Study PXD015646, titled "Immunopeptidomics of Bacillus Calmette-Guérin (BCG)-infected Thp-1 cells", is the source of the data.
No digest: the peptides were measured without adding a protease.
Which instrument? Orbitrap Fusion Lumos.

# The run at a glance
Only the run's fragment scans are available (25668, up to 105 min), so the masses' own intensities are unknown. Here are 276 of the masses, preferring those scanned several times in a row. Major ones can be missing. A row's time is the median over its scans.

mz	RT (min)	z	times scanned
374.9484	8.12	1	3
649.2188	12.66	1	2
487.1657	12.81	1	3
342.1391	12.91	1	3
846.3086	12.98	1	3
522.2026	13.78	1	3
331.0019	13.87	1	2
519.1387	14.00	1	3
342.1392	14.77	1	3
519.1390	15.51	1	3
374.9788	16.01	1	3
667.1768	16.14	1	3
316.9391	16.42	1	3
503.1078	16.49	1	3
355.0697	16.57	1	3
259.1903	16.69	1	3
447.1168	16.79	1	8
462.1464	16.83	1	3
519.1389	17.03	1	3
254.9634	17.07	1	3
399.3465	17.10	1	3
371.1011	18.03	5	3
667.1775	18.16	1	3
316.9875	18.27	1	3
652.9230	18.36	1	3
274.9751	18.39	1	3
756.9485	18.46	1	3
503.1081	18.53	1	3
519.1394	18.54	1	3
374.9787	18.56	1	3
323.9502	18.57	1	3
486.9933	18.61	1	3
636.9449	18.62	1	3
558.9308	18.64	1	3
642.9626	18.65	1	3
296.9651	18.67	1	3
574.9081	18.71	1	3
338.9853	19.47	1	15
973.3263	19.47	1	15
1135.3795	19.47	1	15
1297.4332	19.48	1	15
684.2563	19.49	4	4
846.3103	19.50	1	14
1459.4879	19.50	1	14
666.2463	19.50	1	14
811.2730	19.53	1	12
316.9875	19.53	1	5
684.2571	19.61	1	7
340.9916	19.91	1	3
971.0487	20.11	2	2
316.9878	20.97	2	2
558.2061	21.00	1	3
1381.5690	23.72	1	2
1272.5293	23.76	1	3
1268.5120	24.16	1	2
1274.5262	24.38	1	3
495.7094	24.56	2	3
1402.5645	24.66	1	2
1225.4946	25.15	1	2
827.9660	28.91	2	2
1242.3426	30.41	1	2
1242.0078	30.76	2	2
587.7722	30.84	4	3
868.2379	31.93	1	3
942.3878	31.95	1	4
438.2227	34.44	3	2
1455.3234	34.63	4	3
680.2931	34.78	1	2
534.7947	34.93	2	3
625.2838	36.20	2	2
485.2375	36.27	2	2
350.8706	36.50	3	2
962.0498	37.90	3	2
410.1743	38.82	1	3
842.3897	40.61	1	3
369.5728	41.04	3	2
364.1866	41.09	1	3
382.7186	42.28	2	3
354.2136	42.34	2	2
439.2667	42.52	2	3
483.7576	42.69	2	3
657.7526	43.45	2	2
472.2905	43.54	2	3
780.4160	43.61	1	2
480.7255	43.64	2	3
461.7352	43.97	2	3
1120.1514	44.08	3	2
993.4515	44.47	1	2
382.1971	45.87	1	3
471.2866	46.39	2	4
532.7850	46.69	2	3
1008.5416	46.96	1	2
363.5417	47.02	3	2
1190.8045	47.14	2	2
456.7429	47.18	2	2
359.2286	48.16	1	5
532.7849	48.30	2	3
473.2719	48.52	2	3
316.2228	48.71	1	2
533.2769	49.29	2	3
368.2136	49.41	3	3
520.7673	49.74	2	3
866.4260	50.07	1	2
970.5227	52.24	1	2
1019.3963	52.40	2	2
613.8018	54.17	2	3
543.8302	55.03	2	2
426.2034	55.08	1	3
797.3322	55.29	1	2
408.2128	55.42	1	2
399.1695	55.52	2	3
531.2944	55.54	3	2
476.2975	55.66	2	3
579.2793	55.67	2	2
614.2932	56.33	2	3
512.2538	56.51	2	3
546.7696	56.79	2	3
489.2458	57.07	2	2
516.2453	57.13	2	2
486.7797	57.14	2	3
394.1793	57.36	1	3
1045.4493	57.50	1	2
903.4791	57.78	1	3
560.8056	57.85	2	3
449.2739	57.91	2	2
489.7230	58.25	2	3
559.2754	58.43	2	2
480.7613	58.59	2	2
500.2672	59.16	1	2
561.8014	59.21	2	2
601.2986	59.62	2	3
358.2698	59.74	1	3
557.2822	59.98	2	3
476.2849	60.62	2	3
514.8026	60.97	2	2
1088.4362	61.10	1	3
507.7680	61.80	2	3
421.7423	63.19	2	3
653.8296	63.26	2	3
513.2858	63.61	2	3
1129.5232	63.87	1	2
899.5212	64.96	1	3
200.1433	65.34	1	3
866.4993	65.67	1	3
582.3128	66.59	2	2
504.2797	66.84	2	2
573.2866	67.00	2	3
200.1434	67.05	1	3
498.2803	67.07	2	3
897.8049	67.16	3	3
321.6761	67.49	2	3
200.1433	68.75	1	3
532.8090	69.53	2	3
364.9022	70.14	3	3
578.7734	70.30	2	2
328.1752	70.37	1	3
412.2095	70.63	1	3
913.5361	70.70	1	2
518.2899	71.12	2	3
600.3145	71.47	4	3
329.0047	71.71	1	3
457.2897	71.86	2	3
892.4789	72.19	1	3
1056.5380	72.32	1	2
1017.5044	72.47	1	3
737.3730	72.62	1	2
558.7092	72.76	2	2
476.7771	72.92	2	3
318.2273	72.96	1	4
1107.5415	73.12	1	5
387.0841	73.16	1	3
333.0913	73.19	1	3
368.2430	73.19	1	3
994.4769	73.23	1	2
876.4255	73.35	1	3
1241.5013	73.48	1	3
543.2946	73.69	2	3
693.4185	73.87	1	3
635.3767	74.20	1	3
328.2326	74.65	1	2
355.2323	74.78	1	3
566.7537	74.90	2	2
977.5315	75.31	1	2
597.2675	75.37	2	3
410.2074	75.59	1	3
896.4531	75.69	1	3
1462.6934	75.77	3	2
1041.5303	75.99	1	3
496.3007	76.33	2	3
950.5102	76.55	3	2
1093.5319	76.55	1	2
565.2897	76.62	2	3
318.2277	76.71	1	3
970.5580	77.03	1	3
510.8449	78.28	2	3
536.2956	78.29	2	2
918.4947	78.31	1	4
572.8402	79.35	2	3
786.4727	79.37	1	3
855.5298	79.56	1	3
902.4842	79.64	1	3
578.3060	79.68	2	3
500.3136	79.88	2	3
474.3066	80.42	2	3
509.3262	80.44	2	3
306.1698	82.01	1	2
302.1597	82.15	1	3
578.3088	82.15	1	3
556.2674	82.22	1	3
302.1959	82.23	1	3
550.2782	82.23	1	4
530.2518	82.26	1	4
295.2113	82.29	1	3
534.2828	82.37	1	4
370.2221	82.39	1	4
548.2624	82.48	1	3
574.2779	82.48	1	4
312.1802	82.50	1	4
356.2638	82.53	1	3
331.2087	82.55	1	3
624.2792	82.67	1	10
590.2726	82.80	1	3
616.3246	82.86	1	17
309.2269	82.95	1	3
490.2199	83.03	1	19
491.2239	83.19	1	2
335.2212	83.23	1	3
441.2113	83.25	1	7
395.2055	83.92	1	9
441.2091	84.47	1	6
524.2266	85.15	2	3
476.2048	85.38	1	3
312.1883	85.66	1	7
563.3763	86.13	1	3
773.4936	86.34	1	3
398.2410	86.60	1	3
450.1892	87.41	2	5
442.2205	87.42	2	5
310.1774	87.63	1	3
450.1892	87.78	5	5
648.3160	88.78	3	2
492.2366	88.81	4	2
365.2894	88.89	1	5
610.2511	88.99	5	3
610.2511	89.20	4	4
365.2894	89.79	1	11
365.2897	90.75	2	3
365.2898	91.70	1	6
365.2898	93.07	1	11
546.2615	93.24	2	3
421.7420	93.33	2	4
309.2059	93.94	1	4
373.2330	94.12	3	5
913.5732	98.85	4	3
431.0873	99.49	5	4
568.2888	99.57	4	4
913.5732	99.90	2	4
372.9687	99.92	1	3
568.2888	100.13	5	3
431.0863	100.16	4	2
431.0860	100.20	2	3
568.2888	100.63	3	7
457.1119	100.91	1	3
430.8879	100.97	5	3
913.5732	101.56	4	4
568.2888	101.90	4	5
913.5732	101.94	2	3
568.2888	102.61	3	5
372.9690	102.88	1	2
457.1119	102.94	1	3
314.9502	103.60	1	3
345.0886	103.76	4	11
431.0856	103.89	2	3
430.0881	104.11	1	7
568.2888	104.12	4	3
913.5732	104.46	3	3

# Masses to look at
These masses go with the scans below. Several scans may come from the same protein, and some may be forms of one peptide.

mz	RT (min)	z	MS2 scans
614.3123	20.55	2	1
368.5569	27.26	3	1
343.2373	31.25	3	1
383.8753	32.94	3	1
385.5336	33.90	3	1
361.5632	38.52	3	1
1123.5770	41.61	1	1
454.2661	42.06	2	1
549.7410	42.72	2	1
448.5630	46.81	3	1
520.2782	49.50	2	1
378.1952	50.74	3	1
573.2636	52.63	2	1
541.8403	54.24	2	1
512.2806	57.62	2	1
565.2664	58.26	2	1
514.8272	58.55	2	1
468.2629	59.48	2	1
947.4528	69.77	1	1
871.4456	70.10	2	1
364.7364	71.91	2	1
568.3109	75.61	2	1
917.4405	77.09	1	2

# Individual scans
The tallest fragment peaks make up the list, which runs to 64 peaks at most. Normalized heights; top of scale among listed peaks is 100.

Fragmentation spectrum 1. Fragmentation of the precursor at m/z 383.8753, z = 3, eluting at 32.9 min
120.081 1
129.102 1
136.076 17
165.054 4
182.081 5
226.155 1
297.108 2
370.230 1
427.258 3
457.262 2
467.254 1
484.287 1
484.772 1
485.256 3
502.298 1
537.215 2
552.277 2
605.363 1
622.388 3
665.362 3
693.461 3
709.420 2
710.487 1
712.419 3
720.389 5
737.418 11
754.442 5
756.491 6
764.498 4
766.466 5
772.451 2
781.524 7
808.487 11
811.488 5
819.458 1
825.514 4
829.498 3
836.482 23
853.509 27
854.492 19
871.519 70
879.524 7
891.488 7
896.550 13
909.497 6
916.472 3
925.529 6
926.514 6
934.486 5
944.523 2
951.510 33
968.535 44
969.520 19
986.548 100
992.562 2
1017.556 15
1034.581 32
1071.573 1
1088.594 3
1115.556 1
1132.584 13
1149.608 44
Explained peaks: {"y1 +Y": 182.081, "y2 +D": 297.108, "y4 +RV": 552.277, "y5 +I": 665.362, "y8 +GRR": 1034.581, "b4": 485.256, "b6 +IR": 754.442, "b7 +V": 853.509, "b7++": 427.258, "b8 +D": 968.535, "b8++": 484.772, "y8-NH3": 1017.556, "b6-NH3": 737.418, "b7-NH3": 836.482, "b8-NH3": 951.510, "a4": 457.262, "a7": 825.514, "precursor": 1149.608, "GRR internal": 370.230, "IRVD internal": 484.287, "imm Y": 136.076}
Leading candidate: DGRRIRVDY
Confidence in the match: 99%

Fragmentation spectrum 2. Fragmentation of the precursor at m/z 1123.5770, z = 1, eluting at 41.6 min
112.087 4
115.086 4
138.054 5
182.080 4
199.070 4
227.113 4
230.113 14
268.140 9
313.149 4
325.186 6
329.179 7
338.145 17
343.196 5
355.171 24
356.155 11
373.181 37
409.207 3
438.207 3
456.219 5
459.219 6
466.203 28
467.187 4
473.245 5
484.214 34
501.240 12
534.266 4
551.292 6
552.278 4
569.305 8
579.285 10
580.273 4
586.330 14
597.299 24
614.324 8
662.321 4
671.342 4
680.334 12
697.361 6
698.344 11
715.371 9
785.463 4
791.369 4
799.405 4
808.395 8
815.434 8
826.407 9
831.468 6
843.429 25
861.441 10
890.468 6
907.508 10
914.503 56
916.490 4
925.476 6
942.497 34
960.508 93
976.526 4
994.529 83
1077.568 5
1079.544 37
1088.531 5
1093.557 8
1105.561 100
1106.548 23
Explained peaks: {"y1 +Y": 182.080, "y3 +QV": 409.207, "y8": 994.529, "b3 +ESR": 373.181, "b4 +Q": 501.240, "b5 +I": 614.324, "b6 +T": 715.371, "b7 +Q": 843.429, "b8 +V": 942.497, "y7-NH3": 890.468, "y8-H2O": 976.526, "b4-NH3": 484.214, "b5-NH3": 597.299, "b6-H2O": 697.361, "b6-NH3": 698.344, "b7-NH3": 826.407, "b8-NH3": 925.476, "a4": 473.245, "a5": 586.330, "a7": 815.434, "a8": 914.503, "precursor-H2O": 1105.561, "precursor-NH3": 1106.548, "TQ internal": 230.113, "QIT-H2O internal": 325.186, "TQV internal": 329.179, "QIT internal": 343.196, "imm R-NH3": 112.087}
Leading candidate: ESRQITQVY
Confidence in the match: 99%

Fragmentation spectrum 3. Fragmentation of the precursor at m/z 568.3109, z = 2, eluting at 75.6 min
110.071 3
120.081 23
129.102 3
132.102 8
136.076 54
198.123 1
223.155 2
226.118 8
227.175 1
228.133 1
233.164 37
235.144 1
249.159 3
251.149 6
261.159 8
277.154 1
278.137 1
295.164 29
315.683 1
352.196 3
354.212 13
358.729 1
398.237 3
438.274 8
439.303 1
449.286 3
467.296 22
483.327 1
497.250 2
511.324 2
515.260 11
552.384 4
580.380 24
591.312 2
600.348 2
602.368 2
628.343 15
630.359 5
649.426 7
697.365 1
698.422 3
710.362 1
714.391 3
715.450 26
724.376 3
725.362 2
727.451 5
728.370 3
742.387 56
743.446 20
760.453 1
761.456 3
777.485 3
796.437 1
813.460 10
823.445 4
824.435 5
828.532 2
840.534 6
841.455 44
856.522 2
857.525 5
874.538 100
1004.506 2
Explained peaks: {"y1 +L": 132.102, "y2 +Y": 295.164, "b2 +HL": 251.149, "b3 +T": 352.196, "b4 +Y": 515.260, "b5 +L": 628.343, "b6 +N": 742.387, "b7 +V": 841.455, "y2-H2O": 277.154, "b4-H2O": 497.250, "b6-H2O": 724.376, "b6-NH3": 725.362, "b7-H2O": 823.445, "b7-NH3": 824.435, "a2": 223.155, "a5": 600.348, "a6": 714.391, "a7": 813.460, "imm H": 110.071, "imm Y": 136.076}
Leading candidate: HLTYLNVYL
Confidence in the match: 99%

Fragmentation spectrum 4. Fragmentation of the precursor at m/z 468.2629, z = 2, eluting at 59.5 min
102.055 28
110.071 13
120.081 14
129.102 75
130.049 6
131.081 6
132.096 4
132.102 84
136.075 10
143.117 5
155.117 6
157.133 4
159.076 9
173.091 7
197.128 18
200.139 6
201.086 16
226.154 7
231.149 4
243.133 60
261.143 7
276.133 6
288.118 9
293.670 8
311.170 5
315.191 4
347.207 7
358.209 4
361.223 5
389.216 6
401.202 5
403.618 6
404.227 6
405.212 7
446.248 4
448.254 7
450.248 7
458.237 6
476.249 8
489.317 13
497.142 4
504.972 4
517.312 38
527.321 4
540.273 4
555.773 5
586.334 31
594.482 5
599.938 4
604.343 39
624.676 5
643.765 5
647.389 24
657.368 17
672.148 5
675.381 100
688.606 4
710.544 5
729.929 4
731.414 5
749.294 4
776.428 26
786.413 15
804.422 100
Explained peaks: {"y1 +L": 132.102, "y2 +E": 261.143, "b2 +KA": 200.139, "b3 +F": 347.207, "b4 +G": 404.227, "b5 +L": 517.312, "b6 +S": 604.343, "b7 +A": 675.381, "b8 +E": 804.422, "y2-H2O": 243.133, "y4-H2O": 401.202, "b6-H2O": 586.334, "b6-H2O++": 293.670, "b7-H2O": 657.368, "b8-H2O": 786.413, "a5": 489.317, "a7": 647.389, "a8": 776.428, "SA-CO internal": 131.081, "SA internal": 159.076, "AE-CO internal": 173.091, "AE internal": 201.086, "AFG internal": 276.133, "SAE internal": 288.118, "AFGL internal": 389.216, "FGLS internal": 405.212, "imm E": 102.055, "imm F": 120.081}
Leading candidate: KAFGLSAEL
Confidence in the match: 98%

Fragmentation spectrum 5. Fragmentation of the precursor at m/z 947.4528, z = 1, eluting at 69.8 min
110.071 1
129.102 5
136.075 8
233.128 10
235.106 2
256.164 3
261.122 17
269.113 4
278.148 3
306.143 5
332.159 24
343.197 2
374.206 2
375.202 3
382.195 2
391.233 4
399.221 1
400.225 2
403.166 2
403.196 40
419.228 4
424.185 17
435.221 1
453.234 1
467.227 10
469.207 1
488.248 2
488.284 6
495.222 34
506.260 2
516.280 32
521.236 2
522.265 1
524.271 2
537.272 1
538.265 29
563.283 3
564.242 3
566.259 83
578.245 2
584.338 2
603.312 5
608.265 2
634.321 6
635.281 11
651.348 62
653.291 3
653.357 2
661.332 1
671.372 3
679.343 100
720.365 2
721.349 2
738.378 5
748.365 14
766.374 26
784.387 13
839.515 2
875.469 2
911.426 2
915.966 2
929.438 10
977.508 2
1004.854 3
Explained peaks: {"y2 +SY": 269.113, "y3 +I": 382.195, "y4 +A": 453.234, "y5 +A": 524.271, "y7 +PY": 784.387, "b2 +YP": 261.122, "b3 +Y": 424.185, "b4 +A": 495.222, "b5 +A": 566.259, "b6 +I": 679.343, "b7 +S": 766.374, "y4-H2O": 435.221, "y5-H2O": 506.260, "b6-H2O": 661.332, "b7-H2O": 748.365, "a2": 233.128, "a4": 467.227, "a5": 538.265, "a6": 651.348, "a7": 738.378, "precursor-H2O": 929.438, "YA internal": 235.106, "AAI internal": 256.164, "YAA internal": 306.143, "PYA internal": 332.159, "AAIS internal": 343.197, "PYAA internal": 403.196, "YAAI internal": 419.228, "PYAAI internal": 516.280, "PYAAIS internal": 603.312, "imm Y": 136.075}
Leading candidate: YPYAAISY
Confidence in the match: 99%

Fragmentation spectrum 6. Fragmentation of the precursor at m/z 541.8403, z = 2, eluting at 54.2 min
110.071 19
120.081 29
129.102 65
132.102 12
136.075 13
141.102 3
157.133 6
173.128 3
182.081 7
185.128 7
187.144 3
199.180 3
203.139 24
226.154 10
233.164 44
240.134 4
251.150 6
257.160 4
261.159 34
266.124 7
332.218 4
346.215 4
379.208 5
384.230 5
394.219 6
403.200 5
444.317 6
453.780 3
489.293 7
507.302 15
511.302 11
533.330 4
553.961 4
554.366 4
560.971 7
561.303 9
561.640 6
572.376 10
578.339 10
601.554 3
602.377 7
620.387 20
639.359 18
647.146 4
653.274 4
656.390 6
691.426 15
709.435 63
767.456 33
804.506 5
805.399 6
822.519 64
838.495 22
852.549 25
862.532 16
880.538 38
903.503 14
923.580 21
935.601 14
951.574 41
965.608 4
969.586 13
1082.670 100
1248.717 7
Explained peaks: {"y1 +L": 132.102, "y2 +A": 203.139, "y4 +KI": 444.317, "y5 +Q": 572.376, "y6 +H": 709.435, "y7 +L": 822.519, "y8 +L": 935.601, "b2 +FL": 261.159, "b4 +LH": 511.302, "b5 +Q": 639.359, "b6 +K": 767.456, "b6++": 384.230, "b7 +I": 880.538, "b8 +A": 951.574, "y2-H2O": 185.128, "b7-H2O": 862.532, "a2": 233.164, "a7": 852.549, "a8": 923.580, "precursor-NH3++": 533.330, "precursor": 1082.670, "LH internal": 251.150, "QK internal": 257.160, "HQ internal": 266.124, "LHQ internal": 379.208, "HQK internal": 394.219, "LHQK internal": 507.302, "imm H": 110.071, "imm F": 120.081}
Leading candidate: FLLHQKIAL
Confidence in the match: 99%

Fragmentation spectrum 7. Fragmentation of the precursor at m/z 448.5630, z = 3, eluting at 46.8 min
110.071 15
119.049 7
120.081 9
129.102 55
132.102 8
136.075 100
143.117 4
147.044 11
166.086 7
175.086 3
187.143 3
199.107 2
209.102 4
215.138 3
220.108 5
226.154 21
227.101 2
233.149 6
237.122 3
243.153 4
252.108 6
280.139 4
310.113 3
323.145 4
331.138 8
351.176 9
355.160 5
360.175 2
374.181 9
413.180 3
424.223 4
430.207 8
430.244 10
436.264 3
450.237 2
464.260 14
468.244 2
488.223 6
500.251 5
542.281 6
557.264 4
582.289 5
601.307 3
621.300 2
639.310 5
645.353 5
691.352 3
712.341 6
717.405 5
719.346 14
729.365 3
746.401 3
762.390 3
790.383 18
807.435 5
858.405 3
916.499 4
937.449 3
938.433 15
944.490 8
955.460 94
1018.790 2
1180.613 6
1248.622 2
Explained peaks: {"y1 +F": 166.086, "y2 +A": 237.122, "y3 +H": 374.181, "y4 +N": 488.223, "y5 +L": 601.307, "y6 +Q": 729.365, "y7 +E": 858.405, "y8 +P": 955.460, "y9++ +K": 542.281, "y10 +P": 1180.613, "y6-NH3": 712.341, "y8-H2O": 937.449, "y8-NH3": 938.433, "y10-NH3++": 582.289, "PE-CO internal": 199.107, "HA internal": 209.102, "PK internal": 226.154, "PE internal": 227.101, "NH internal": 252.108, "NHA internal": 323.145, "PEQ internal": 355.160, "PEQL internal": 468.244, "PEQLNH internal": 719.346, "imm H": 110.071, "imm F": 120.081, "imm Y": 136.075}
Leading candidate: YPKPEQLNHAF
Confidence in the match: 99%

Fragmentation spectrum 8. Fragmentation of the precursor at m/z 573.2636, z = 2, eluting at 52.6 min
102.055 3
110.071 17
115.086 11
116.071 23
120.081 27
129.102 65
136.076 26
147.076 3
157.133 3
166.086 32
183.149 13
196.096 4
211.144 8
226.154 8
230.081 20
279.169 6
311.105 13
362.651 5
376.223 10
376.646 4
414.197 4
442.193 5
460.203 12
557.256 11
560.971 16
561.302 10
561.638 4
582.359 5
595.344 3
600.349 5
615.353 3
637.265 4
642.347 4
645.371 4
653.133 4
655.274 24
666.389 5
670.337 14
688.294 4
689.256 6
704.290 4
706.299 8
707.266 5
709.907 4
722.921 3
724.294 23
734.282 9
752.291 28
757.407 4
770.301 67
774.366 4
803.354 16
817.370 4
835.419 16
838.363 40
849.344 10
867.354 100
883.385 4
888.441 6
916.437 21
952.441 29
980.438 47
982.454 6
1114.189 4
Explained peaks: {"y1 +F": 166.086, "y2 +L": 279.169, "y3 +P": 376.223, "y7": 835.419, "y8 +M(+15.99)": 982.454, "b2 +YM(+15.99)": 311.105, "b5 +KSE": 655.274, "b6 +D": 770.301, "b7 +P": 867.354, "b8 +L": 980.438, "b5-H2O": 637.265, "b6-CH4SO": 706.299, "b6-H2O": 752.291, "b6-H2O++": 376.646, "b7-CH4SO": 803.354, "b7-H2O": 849.344, "b8-CH4SO": 916.437, "a8": 952.441, "PL-CO internal": 183.149, "PL internal": 211.144, "KSED internal": 460.203, "imm E": 102.055, "imm F": 120.081, "imm Y": 136.076}
Leading candidate: YM(+15.99)KSEDPLF
Confidence in the match: 99%

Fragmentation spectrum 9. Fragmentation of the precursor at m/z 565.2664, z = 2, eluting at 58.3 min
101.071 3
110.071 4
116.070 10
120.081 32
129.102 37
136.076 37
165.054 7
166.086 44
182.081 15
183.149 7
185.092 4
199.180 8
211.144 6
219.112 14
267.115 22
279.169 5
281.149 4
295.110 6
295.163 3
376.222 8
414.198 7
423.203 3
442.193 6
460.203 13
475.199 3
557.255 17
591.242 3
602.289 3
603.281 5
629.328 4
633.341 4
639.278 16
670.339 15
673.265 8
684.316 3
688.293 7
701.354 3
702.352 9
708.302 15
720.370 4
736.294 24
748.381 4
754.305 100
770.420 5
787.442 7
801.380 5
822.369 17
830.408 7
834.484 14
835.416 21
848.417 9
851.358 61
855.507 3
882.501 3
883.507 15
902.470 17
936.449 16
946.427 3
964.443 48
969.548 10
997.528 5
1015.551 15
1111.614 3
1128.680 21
Against scan 8, the neutral mass is about 15.99 Da lighter. Shared peaks include that scan's y1, y2, y3 and y7. Moved by the same mass: that scan's b2 to 295.110, b5 to 639.278, b6 to 754.305, b7 to 851.358, b8 to 964.443.
Explained peaks: {"y1 +F": 166.086, "y2 +L": 279.169, "y3 +P": 376.222, "y7": 835.416, "b2 +YM": 295.110, "b3 +K": 423.203, "b5 +SE": 639.278, "b6 +D": 754.305, "b7 +P": 851.358, "b8 +L": 964.443, "b6-H2O": 736.294, "b8-H2O": 946.427, "a2": 267.115, "a8": 936.449, "PL-CO internal": 183.149, "PL internal": 211.144, "KSED internal": 460.203, "imm F": 120.081, "imm Y": 136.076}
Leading candidate: YMKSEDPLF
Confidence in the match: 99%

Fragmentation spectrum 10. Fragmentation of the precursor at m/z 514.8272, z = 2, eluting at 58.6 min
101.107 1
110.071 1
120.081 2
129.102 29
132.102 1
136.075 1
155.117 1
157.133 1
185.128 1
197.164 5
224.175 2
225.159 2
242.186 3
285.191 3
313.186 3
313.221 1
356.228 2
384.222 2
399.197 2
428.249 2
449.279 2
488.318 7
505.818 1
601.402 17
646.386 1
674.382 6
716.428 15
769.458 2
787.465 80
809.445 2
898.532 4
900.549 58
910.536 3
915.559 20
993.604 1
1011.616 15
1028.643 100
Explained peaks: {"y1 +I": 132.102, "y4 +SLR": 488.318, "y5 +L": 601.402, "y6 +D": 716.428, "y7 +A": 787.465, "y8 +L": 900.549, "b2 +KL": 242.186, "b3 +A": 313.221, "b4 +D": 428.249, "b8++": 449.279, "y7-H2O": 769.458, "b2-H2O": 224.175, "b2-NH3": 225.159, "a1": 101.107, "precursor-H2O++": 505.818, "precursor": 1028.643, "LA-CO internal": 157.133, "LA internal": 185.128}
Leading candidate: KLADLSLRI
Confidence in the match: 55%
Runners-up: IKADILRSL (45%)

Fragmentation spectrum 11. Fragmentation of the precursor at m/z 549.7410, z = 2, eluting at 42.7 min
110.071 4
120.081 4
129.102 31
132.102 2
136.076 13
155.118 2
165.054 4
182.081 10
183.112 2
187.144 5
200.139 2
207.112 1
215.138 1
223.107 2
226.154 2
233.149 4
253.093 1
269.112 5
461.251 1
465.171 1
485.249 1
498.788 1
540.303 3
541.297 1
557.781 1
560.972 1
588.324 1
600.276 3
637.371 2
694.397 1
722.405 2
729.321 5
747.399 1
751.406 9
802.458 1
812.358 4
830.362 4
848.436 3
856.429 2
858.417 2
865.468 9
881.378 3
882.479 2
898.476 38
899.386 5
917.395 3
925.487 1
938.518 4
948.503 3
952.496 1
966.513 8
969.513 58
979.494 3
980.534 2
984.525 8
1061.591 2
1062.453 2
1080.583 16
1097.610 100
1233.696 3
Explained peaks: {"y1 +Y": 182.081, "y2 +S": 269.112, "b4": 485.249, "b5 +D": 600.276, "b6 +E": 729.321, "b7 +T": 830.362, "b8 +S": 917.395, "b7-H2O": 812.358, "b8-H2O": 899.386, "a2": 207.112, "imm H": 110.071, "imm Y": 136.076}
Leading candidate: YAIHDETSY
Confidence in the match: 90%

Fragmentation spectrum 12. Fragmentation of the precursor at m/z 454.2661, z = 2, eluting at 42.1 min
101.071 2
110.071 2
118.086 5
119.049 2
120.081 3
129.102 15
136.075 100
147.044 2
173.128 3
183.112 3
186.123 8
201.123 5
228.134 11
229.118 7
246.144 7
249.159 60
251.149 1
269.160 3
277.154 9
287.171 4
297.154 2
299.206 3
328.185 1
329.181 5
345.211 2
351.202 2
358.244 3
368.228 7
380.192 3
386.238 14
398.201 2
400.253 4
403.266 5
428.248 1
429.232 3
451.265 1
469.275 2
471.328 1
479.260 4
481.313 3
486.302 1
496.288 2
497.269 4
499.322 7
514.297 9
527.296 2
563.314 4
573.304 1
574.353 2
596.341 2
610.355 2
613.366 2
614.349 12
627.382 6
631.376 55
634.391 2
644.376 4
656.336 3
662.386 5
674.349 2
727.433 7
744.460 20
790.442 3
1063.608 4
Explained peaks: {"y1 +V": 118.086, "y2 +Q": 246.144, "y3 +V": 345.211, "y5 +KT": 574.353, "y6 +G": 631.376, "y7 +L": 744.460, "b2 +YL": 277.154, "b5 +GKT": 563.314, "b6 +V": 662.386, "b7 +Q": 790.442, "y2-H2O": 228.134, "y2-NH3": 229.118, "y3-NH3": 328.185, "y4-H2O": 428.248, "y4-NH3": 429.232, "y6-H2O": 613.366, "y6-NH3": 614.349, "y7-NH3": 727.433, "b6-H2O": 644.376, "a2": 249.159, "a6": 634.391, "TV-CO internal": 173.128, "TV-H2O internal": 183.112, "GK internal": 186.123, "TV internal": 201.123, "GKT-H2O internal": 269.160, "GKT internal": 287.171, "LGK internal": 299.206, "TVQ internal": 329.181, "GKTV internal": 386.238, "LGKT internal": 400.253, "imm Q": 101.071, "imm Y": 136.075}
Leading candidate: YLGKTVQV
Confidence in the match: 99%

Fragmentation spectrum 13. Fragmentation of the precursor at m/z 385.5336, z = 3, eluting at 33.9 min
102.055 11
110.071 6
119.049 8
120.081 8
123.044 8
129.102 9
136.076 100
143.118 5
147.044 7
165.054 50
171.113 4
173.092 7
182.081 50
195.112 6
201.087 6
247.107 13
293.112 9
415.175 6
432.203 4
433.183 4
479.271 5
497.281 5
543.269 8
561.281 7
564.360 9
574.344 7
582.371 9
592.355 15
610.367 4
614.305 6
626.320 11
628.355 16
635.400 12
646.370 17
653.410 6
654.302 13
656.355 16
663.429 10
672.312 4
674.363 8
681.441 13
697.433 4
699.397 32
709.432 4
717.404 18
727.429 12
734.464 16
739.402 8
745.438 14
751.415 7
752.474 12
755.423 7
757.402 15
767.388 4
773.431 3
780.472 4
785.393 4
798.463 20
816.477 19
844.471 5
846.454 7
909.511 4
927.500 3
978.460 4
Explained peaks: {"y1 +Y": 182.081, "b3 +EM(+15.99)R": 433.183, "b4 +K": 561.281, "b5 +I": 674.363, "b6 +V": 773.431, "b7 +A": 844.471, "y2-H2O": 293.112, "b3-H2O": 415.175, "b4-CH4SO": 497.281, "b4-H2O": 543.269, "b5-CH4SO": 610.367, "b5-H2O": 656.355, "b6-CH4SO": 709.432, "b6-H2O": 755.423, "b7-CH4SO": 780.472, "b8-CH4SO": 909.511, "a1": 102.055, "a5": 646.370, "a6": 745.438, "a7": 816.477, "imm Y": 136.076}
Leading candidate: EM(+15.99)RKIVAEY
Confidence in the match: 99%

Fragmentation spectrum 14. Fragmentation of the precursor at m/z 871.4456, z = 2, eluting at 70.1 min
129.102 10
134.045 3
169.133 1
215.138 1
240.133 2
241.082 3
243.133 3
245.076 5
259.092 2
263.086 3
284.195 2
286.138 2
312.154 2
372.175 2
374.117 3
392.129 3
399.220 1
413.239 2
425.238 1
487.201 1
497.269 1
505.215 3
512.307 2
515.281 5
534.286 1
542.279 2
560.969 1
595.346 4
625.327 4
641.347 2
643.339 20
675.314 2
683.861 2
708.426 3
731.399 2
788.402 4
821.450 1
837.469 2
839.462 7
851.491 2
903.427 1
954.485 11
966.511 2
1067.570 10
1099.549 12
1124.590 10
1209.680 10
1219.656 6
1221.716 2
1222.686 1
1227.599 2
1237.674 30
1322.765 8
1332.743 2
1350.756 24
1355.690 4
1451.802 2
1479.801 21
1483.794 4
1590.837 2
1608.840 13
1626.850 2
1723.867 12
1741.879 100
Explained peaks: {"y1 +D": 134.045, "y2 +E": 263.086, "y3 +E": 392.129, "y4 +L": 505.215, "y6 +GL": 675.314, "y7 +L": 788.402, "y8 +D": 903.427, "y10 +PV": 1099.549, "y11 +Q": 1227.599, "y12 +K": 1355.690, "y13 +K": 1483.794, "b2 +(+42.01)-SE": 259.092, "b4 +KK": 515.281, "b5 +Q": 643.339, "b7 +PV": 839.462, "b8 +D": 954.485, "b9 +L": 1067.570, "b9++": 534.286, "b10 +G": 1124.590, "b11 +L": 1237.674, "b12 +L": 1350.756, "b13 +E": 1479.801, "b14 +E": 1608.840, "y2-H2O": 245.076, "y3-H2O": 374.117, "y4-H2O": 487.201, "b2-H2O": 241.082, "b4-H2O": 497.269, "b5-H2O": 625.327, "b7-H2O": 821.450, "b11-H2O": 1219.656, "b12-H2O": 1332.743, "b13-H2O++": 731.399, "b14-H2O": 1590.837, "a11": 1209.680, "a12": 1322.765, "a13": 1451.802, "precursor": 1741.879, "LE-CO internal": 215.138, "LE internal": 243.133, "LGL internal": 284.195, "DLG internal": 286.138, "PVD internal": 312.154, "LEE internal": 372.175, "DLGL internal": 399.220, "GLLE internal": 413.239, "PVDL internal": 425.238, "PVDLGL internal": 595.346}
Leading candidate: (+42.01)-SEKKQPVDLGLLEED
Confidence in the match: 99%

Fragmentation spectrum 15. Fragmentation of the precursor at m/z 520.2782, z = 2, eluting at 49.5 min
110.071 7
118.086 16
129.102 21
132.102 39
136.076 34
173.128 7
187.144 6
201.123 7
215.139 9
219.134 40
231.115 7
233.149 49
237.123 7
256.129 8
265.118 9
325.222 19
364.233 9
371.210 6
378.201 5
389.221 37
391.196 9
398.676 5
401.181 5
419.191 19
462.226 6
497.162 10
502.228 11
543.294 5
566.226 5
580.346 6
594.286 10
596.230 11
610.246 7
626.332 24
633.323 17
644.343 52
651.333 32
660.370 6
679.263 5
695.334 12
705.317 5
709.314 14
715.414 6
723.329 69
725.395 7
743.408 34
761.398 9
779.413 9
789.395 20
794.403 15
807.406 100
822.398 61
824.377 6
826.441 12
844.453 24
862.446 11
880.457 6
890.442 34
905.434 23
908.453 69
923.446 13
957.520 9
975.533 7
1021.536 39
Explained peaks: {"y1 +L": 132.102, "y2 +T": 233.149, "y6": 651.333, "b3 +KLM(+15.99)": 389.221, "b5 +PG": 543.294, "b6 +T": 644.343, "b7 +Y": 807.406, "b8 +T": 908.453, "y2-H2O": 215.139, "y3-H2O": 378.201, "y6-H2O": 633.323, "b3-CH4SO": 325.222, "b3-H2O": 371.210, "b6-CH4SO": 580.346, "b6-H2O": 626.332, "b7-CH4SO": 743.408, "b7-H2O": 789.395, "b8-CH4SO": 844.453, "b8-H2O": 890.442, "a7": 779.413, "a8": 880.457, "TY-CO internal": 237.123, "PGT internal": 256.129, "TY internal": 265.118, "PGTY internal": 419.191, "imm Y": 136.076}
Leading candidate: KLM(+15.99)PGTYTL
Confidence in the match: 99%

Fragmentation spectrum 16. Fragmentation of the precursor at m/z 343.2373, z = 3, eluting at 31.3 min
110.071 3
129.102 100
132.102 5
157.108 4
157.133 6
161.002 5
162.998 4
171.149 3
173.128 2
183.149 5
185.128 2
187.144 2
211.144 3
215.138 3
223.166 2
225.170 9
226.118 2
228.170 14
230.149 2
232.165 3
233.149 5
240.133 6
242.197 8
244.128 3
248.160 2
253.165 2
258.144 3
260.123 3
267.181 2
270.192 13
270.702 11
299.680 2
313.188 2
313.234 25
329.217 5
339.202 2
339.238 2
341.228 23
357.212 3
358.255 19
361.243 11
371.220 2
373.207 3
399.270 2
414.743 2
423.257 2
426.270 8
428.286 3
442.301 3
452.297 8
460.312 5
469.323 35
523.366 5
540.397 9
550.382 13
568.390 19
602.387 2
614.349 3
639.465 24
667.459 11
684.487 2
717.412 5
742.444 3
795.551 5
Explained peaks: {"y1 +L": 132.102, "y2 +T": 233.149, "y3 +K": 361.243, "y4 +V": 460.312, "b2 +RL": 270.192, "b3 +A": 341.228, "b4 +K": 469.323, "b5 +V": 568.390, "b6 +V": 667.459, "b7 +K": 795.551, "y2-H2O": 215.138, "y4-H2O": 442.301, "b2-NH3": 253.165, "b4-NH3": 452.297, "b5-H2O": 550.382, "a2": 242.197, "a3": 313.234, "a5": 540.397, "a6": 639.465, "VKT internal": 329.217, "VVKT internal": 428.286}
Leading candidate: RLAKVVKTL
Confidence in the match: 99%

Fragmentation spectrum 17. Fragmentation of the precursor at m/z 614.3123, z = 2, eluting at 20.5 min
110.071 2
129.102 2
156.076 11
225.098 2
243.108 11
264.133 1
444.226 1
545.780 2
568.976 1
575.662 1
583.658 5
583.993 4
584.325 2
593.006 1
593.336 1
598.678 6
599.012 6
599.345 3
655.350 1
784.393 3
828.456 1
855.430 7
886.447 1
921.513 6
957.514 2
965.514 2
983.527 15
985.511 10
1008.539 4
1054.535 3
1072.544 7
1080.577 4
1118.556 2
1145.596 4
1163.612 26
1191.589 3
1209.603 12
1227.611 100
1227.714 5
Explained peaks: {"y1 +H": 156.076, "y2 +S": 243.108, "y5++ +NAV": 264.133, "y6 +K": 655.350, "y7 +E": 784.393, "y8 +A": 855.430, "y9 +K": 983.527, "y10 +P": 1080.577, "b4": 444.226, "b8": 886.447, "b9 +V": 985.511, "b10 +S": 1072.544, "y2-H2O": 225.098, "y9-H2O": 965.514, "b9-CH4SO": 921.513, "b10-CH4SO": 1008.539, "b10-H2O": 1054.535, "a9": 957.514, "precursor": 1227.611, "imm H": 110.071}
Leading candidate: M(+15.99)PKAEKNAVSH
Confidence in the match: 99%

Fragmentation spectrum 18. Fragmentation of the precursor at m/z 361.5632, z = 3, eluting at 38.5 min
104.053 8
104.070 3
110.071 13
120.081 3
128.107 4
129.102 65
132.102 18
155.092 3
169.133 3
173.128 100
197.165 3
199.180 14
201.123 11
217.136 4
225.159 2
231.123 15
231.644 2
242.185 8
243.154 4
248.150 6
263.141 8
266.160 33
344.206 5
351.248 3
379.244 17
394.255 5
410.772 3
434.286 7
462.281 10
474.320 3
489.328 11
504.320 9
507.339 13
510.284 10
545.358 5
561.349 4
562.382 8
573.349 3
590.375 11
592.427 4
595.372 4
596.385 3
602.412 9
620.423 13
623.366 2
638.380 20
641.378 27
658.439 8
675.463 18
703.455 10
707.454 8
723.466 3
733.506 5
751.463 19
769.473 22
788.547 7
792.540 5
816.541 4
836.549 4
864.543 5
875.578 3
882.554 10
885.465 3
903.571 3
Explained peaks: {"y1 +L": 132.102, "y2 +M": 263.141, "y4 +KI": 504.320, "y5 +H": 641.378, "y6 +K": 769.473, "y7 +I": 882.554, "b2 +SL": 201.123, "b6": 707.454, "b7++ +I": 410.772, "b5-H2O": 561.349, "a2": 173.128, "IKH internal": 379.244, "KHK internal": 394.255, "IKHK internal": 507.339, "HKIM internal": 510.284, "imm M": 104.053, "imm H": 110.071}
Leading candidate: SLIKHKIML
Confidence in the match: 99%

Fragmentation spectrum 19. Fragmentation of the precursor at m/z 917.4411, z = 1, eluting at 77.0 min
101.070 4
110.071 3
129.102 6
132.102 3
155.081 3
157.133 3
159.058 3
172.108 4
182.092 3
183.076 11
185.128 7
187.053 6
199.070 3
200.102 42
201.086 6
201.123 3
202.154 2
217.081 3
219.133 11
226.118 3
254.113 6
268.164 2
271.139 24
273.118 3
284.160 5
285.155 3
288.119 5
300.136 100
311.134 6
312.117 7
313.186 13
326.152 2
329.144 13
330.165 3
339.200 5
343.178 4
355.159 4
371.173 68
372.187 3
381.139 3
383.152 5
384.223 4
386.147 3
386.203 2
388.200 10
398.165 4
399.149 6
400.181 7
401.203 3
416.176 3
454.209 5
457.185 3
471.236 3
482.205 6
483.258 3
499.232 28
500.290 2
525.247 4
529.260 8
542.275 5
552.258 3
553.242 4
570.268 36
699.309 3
Explained peaks: {"y1 +L": 132.102, "y2 +S": 219.133, "b3 +PMA": 300.136, "b4 +A": 371.173, "b5 +Q": 499.232, "b6 +A": 570.268, "b7 +E": 699.309, "y2-H2O": 201.123, "y3-H2O": 330.165, "y4-H2O": 401.203, "y5-H2O": 529.260, "b5-NH3": 482.205, "b6-H2O": 552.258, "b6-NH3": 553.242, "a4": 343.178, "a5": 471.236, "a6": 542.275, "AQ-CO internal": 172.108, "AE-H2O internal": 183.076, "ES-H2O internal": 199.070, "AQ internal": 200.102, "AE internal": 201.086, "ES internal": 217.081, "AAQ internal": 271.139, "AES internal": 288.119, "QAE-H2O internal": 311.134, "QAE internal": 329.144, "AQAE internal": 400.181, "QAES internal": 416.176, "imm Q": 101.070}
Leading candidate: PMAAQAESL
Confidence in the match: 99%

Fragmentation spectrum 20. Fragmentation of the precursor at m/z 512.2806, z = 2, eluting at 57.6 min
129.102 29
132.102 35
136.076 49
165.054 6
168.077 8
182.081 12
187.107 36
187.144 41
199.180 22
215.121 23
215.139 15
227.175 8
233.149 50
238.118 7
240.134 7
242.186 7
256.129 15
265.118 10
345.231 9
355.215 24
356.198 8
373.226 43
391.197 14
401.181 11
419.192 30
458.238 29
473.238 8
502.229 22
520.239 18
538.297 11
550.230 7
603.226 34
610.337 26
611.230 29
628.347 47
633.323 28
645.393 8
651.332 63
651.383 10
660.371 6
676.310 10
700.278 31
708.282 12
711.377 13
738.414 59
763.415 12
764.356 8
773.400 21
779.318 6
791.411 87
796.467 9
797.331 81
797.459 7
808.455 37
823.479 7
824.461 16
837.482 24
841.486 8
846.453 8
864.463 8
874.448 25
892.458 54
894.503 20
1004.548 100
Compared with scan 15, this peptide measures about 16.00 Da lighter. Recurring here: scan 15's y1, y2 and y6. Moved by the same mass: that scan's b3 to 373.226, b6 to 628.347, b7 to 791.411, b8 to 892.458.
Explained peaks: {"y1 +L": 132.102, "y2 +T": 233.149, "y6": 651.332, "b2 +KL": 242.186, "b3 +M": 373.226, "b6 +PGT": 628.347, "b7 +Y": 791.411, "b8 +T": 892.458, "y2-H2O": 215.139, "y6-H2O": 633.323, "y7-H2O": 764.356, "b3-H2O": 355.215, "b3-NH3": 356.198, "b6-H2O": 610.337, "b7-H2O": 773.400, "b8-H2O": 874.448, "a3": 345.231, "a7": 763.415, "a8": 864.463, "PGT-H2O internal": 238.118, "PGT internal": 256.129, "PGTY internal": 419.192, "PGTYT internal": 520.239, "imm Y": 136.076}
Leading candidate: KLMPGTYTL
Confidence in the match: 99%

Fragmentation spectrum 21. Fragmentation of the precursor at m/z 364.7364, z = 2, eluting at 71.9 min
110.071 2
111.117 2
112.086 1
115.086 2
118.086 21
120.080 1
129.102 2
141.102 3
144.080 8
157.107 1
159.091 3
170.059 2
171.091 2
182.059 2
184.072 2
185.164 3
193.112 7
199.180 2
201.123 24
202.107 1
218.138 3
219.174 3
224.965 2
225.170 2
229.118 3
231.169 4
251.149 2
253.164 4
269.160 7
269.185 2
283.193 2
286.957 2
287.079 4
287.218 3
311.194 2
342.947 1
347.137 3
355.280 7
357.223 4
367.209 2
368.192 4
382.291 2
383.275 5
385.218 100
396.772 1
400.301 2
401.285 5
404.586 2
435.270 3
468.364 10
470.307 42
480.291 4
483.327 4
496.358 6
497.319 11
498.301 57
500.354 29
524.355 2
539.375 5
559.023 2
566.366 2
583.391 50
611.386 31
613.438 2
Explained peaks: none
Leading candidate: unidentified

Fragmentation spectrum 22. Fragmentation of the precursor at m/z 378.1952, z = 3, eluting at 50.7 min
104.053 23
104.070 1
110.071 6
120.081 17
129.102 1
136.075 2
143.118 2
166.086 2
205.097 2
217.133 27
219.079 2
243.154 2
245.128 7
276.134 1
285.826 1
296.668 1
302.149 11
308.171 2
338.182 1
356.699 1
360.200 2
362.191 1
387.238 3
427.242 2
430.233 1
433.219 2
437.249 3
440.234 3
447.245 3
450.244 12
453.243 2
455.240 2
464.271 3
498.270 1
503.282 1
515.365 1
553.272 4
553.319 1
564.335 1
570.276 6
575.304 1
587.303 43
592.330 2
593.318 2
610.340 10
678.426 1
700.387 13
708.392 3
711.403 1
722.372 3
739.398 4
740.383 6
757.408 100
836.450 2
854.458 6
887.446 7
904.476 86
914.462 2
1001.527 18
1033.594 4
Explained peaks: {"y1 +F": 166.086, "y3 +RQ": 450.244, "y4 +H": 587.303, "y5 +L": 700.387, "y6 +G": 757.408, "y7 +F": 904.476, "y8 +P": 1001.527, "y2-H2O": 276.134, "y3-NH3": 433.219, "y4-NH3": 570.276, "y6-NH3": 740.383, "y7-NH3": 887.446, "FG internal": 205.097, "PF-CO internal": 217.133, "PF internal": 245.128, "PFG internal": 302.149, "GLH internal": 308.171, "FGLH internal": 455.240, "GLHR internal": 464.271, "PFGLHR internal": 708.392, "imm M": 104.053, "imm H": 110.071, "imm F": 120.081}
Leading candidate: MPFGLHRQF
Confidence in the match: 99%

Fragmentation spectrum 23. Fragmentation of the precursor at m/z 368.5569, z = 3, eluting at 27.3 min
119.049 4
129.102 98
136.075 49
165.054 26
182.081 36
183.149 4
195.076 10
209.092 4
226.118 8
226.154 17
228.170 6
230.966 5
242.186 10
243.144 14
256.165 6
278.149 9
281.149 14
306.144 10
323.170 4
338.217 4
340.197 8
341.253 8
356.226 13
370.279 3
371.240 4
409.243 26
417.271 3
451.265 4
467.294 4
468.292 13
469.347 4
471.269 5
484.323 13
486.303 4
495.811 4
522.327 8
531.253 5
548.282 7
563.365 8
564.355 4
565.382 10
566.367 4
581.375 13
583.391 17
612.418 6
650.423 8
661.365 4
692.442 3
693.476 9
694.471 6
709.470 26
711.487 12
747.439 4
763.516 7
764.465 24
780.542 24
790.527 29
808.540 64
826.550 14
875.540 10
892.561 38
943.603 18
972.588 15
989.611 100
Explained peaks: {"y1 +Y": 182.081, "y2 +V": 281.149, "y3 +K": 409.243, "y4 +I": 522.327, "y5 +K": 650.423, "y6 +N": 764.465, "y7 +K": 892.561, "y8 +P": 989.611, "b3 +NPK": 340.197, "y6-NH3": 747.439, "y7-NH3": 875.540, "y8-NH3": 972.588, "b2-NH3": 195.076, "b3-NH3": 323.170, "IKV internal": 341.253, "NKI internal": 356.226, "KIK internal": 370.279, "KNK internal": 371.240, "PKNK internal": 468.292, "KIKV internal": 469.347, "KNKI internal": 484.323, "PKNKI internal": 581.375, "PKNKIK internal": 709.470, "imm Y": 136.075}
Leading candidate: NPKNKIKVY
Confidence in the match: 99%

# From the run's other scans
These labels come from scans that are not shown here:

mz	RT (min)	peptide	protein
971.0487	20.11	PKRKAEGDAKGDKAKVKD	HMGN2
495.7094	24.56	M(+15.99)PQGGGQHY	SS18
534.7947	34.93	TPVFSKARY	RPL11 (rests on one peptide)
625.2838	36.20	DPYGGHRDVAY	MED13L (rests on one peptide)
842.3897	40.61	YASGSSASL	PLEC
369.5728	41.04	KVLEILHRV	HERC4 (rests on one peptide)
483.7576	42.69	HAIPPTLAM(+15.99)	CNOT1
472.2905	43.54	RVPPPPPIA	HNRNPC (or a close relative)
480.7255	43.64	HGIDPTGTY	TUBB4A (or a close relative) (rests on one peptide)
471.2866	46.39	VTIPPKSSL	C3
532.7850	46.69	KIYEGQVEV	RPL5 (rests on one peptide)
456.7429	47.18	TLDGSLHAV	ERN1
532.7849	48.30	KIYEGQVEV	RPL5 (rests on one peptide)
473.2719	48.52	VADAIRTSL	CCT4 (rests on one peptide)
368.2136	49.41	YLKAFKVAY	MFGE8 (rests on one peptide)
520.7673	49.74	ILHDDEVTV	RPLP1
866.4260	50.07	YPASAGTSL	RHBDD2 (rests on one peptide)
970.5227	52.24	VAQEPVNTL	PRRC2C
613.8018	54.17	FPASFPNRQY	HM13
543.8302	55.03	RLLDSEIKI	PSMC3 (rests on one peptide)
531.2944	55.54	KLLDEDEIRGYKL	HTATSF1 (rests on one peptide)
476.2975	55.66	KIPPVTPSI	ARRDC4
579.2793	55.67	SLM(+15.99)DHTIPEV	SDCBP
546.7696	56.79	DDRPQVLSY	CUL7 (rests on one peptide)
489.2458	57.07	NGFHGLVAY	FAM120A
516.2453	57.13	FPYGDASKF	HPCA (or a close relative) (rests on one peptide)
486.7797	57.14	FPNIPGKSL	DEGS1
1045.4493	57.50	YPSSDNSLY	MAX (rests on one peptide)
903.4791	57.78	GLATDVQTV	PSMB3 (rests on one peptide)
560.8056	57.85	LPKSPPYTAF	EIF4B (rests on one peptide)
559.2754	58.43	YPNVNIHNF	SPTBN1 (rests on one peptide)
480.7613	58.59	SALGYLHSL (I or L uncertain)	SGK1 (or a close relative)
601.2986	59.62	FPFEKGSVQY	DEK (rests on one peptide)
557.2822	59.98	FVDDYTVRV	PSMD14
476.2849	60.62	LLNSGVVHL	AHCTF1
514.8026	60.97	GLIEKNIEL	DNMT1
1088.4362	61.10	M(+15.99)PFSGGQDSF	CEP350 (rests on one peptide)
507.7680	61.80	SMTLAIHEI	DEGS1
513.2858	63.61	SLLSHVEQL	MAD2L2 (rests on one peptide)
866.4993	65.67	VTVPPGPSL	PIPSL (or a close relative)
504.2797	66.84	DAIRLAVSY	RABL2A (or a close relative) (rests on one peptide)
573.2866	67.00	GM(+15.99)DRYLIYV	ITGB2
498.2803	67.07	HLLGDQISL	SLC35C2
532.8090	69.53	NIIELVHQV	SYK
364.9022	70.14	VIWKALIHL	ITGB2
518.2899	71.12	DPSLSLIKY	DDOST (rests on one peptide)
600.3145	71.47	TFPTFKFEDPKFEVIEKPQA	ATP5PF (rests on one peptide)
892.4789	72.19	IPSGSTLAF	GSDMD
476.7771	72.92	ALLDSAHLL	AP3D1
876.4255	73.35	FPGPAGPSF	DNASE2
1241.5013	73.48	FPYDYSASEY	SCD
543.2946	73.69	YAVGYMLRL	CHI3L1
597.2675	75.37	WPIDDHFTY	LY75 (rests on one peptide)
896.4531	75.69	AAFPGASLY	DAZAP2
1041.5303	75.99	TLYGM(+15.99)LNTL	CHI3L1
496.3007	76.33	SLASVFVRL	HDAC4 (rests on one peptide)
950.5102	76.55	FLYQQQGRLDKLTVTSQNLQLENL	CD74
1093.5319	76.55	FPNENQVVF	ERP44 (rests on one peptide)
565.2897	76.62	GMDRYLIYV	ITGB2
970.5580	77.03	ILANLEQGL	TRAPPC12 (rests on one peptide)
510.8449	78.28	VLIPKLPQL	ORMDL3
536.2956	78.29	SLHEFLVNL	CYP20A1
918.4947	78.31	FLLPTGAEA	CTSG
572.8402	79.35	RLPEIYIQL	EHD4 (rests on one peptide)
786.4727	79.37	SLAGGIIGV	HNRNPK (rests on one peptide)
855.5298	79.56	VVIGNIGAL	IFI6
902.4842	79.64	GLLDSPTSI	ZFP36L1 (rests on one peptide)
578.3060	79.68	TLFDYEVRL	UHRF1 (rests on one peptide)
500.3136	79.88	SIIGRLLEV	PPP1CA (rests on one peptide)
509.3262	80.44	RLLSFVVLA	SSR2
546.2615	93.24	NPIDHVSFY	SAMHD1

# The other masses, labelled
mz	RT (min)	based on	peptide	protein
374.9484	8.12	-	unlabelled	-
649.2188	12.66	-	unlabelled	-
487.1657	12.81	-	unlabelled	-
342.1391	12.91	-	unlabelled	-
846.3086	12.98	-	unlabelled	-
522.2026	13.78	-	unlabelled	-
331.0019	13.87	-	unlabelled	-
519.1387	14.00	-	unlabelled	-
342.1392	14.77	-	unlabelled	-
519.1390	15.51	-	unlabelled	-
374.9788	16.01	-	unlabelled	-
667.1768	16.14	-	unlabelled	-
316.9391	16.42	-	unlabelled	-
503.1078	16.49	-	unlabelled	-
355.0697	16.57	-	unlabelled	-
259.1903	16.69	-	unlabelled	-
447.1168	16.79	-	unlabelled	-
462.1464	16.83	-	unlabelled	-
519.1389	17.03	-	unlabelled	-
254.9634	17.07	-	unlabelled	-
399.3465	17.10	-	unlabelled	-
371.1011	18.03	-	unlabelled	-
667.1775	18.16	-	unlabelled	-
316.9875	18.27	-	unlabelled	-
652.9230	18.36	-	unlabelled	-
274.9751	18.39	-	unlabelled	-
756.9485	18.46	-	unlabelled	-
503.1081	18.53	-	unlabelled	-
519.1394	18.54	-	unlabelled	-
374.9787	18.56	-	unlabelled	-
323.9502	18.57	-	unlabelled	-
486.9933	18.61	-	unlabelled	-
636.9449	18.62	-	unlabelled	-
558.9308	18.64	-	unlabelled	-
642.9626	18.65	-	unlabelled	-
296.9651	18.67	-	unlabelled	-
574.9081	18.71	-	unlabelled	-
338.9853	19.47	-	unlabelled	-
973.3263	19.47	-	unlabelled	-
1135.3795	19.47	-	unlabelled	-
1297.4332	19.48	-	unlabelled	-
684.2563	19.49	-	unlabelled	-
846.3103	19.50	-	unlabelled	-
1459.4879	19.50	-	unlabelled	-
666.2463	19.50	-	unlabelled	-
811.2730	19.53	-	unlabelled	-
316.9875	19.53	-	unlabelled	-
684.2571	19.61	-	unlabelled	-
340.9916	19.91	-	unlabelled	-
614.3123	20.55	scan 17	M(+15.99)PKAEKNAVSH	ITPA
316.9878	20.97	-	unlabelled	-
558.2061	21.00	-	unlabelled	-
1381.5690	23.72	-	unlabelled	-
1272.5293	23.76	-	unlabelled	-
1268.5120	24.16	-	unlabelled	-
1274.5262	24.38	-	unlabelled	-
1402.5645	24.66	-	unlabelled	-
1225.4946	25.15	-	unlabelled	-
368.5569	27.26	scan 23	NPKNKIKVY	EXT2
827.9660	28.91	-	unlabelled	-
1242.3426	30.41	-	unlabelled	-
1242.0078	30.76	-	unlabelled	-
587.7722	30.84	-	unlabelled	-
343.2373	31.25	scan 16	RLAKVVKTL	STXBP2
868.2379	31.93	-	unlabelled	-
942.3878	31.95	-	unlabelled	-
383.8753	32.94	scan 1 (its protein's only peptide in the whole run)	DGRRIRVDY	TRA2A (rests on one peptide)
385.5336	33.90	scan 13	EM(+15.99)RKIVAEY	TACC1 (or a close relative)
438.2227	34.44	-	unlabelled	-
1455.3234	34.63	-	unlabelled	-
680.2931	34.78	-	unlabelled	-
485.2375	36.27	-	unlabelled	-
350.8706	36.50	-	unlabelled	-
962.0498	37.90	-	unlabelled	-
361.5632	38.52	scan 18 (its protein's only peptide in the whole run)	SLIKHKIML	ATP6V1A (rests on one peptide)
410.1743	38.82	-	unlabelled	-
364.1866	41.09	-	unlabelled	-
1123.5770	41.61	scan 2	ESRQITQVY	PPP6C (or a close relative)
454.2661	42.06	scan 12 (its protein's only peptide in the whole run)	YLGKTVQV	CTPS1 (or a close relative) (rests on one peptide)
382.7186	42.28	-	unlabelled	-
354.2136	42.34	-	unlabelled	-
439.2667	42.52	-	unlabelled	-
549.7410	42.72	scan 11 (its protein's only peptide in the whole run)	YAIHDETSY	BRCA2 (rests on one peptide)
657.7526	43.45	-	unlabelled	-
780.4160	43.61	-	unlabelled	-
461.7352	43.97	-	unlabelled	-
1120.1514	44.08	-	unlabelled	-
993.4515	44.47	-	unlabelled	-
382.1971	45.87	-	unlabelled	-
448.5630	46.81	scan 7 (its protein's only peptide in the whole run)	YPKPEQLNHAF	TMEM50B (rests on one peptide)
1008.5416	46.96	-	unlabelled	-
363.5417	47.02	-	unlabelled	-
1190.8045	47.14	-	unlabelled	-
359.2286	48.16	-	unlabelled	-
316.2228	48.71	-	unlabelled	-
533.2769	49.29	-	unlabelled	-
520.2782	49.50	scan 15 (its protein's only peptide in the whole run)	KLM(+15.99)PGTYTL	FBN2 (rests on one peptide)
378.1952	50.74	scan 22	MPFGLHRQF	POLR1A
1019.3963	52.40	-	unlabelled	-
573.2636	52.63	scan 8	YM(+15.99)KSEDPLF	POLD1
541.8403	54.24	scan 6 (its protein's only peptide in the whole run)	FLLHQKIAL	ABHD15 (rests on one peptide)
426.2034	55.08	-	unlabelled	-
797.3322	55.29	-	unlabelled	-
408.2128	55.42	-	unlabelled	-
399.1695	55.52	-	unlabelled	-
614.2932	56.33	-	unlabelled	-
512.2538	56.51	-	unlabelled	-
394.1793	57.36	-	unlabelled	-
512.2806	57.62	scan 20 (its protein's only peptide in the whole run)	KLMPGTYTL	FBN2 (rests on one peptide)
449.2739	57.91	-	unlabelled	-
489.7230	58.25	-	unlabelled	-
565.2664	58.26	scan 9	YMKSEDPLF	POLD1
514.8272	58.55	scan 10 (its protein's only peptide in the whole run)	KLADLSLRI (uncertain)	WASHC3, if the peptide is right (rests on one peptide)
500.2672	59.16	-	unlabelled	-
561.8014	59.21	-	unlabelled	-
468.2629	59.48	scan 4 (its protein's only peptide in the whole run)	KAFGLSAEL	ZNF473 (rests on one peptide)
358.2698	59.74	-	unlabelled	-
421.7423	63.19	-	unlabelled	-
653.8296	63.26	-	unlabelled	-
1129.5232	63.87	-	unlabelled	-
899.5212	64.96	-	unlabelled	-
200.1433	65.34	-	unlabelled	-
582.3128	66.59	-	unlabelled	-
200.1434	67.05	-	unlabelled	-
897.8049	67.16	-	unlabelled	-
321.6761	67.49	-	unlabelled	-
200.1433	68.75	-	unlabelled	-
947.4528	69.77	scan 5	YPYAAISY	EXT2
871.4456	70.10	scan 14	(+42.01)-SEKKQPVDLGLLEED	SEM1
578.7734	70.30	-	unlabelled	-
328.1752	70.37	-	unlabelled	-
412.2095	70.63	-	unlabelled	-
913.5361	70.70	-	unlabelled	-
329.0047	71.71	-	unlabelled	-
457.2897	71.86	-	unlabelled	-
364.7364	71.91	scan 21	unlabelled	-
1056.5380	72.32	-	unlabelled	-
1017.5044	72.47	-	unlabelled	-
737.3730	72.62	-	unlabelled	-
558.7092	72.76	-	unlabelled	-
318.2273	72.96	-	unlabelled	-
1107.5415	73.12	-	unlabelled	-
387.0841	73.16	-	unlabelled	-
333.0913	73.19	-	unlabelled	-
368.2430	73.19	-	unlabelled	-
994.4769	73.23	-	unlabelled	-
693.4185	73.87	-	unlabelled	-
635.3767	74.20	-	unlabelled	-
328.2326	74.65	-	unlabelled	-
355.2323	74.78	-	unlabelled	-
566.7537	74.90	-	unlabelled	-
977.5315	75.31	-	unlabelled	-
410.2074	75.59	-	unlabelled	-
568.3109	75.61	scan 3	HLTYLNVYL	DHX38
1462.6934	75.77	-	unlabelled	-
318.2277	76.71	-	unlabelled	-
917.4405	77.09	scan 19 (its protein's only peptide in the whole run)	PMAAQAESL	rlmB (rests on one peptide)
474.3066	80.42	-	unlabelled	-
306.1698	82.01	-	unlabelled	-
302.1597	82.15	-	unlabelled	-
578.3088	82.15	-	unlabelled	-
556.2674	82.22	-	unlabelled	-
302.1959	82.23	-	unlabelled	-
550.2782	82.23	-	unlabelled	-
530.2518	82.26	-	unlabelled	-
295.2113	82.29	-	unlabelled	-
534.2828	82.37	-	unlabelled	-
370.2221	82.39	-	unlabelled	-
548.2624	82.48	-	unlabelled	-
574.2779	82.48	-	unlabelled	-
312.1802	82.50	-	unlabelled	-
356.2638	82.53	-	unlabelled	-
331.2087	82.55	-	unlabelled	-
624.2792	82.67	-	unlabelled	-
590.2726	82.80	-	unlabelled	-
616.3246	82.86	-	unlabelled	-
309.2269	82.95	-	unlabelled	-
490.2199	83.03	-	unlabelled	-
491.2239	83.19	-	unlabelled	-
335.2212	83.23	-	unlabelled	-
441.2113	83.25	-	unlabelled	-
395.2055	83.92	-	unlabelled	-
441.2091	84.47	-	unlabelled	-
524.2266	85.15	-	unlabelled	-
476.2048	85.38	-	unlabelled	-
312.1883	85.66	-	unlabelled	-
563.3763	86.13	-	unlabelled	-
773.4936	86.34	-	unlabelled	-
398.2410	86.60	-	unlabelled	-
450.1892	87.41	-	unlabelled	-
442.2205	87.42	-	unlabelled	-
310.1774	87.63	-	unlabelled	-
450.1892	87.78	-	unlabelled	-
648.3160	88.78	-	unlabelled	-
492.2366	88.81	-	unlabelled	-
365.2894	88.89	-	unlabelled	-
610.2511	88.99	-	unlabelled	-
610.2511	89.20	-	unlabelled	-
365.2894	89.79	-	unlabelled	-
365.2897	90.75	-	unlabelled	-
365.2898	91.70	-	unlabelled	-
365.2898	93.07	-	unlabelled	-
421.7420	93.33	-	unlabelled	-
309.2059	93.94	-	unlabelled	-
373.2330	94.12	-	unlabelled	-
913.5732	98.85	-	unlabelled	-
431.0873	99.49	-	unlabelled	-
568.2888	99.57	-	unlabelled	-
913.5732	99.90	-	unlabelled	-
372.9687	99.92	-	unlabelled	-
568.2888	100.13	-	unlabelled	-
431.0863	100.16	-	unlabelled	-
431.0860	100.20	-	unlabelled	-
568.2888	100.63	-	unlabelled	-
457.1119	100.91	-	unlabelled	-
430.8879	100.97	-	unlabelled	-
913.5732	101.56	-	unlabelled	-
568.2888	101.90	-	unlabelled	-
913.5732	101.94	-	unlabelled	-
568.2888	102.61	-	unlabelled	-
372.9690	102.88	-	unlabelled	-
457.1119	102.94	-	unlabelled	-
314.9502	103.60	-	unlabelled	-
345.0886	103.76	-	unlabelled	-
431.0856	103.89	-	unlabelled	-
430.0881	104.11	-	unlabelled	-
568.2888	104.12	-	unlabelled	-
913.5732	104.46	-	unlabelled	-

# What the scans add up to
- Scans 5 and 23: 2 peptides of Exostosin-2 (EXT2, Q93063, Homo sapiens). These scans cover residues 99-107 and 419-426 of its 718 residues.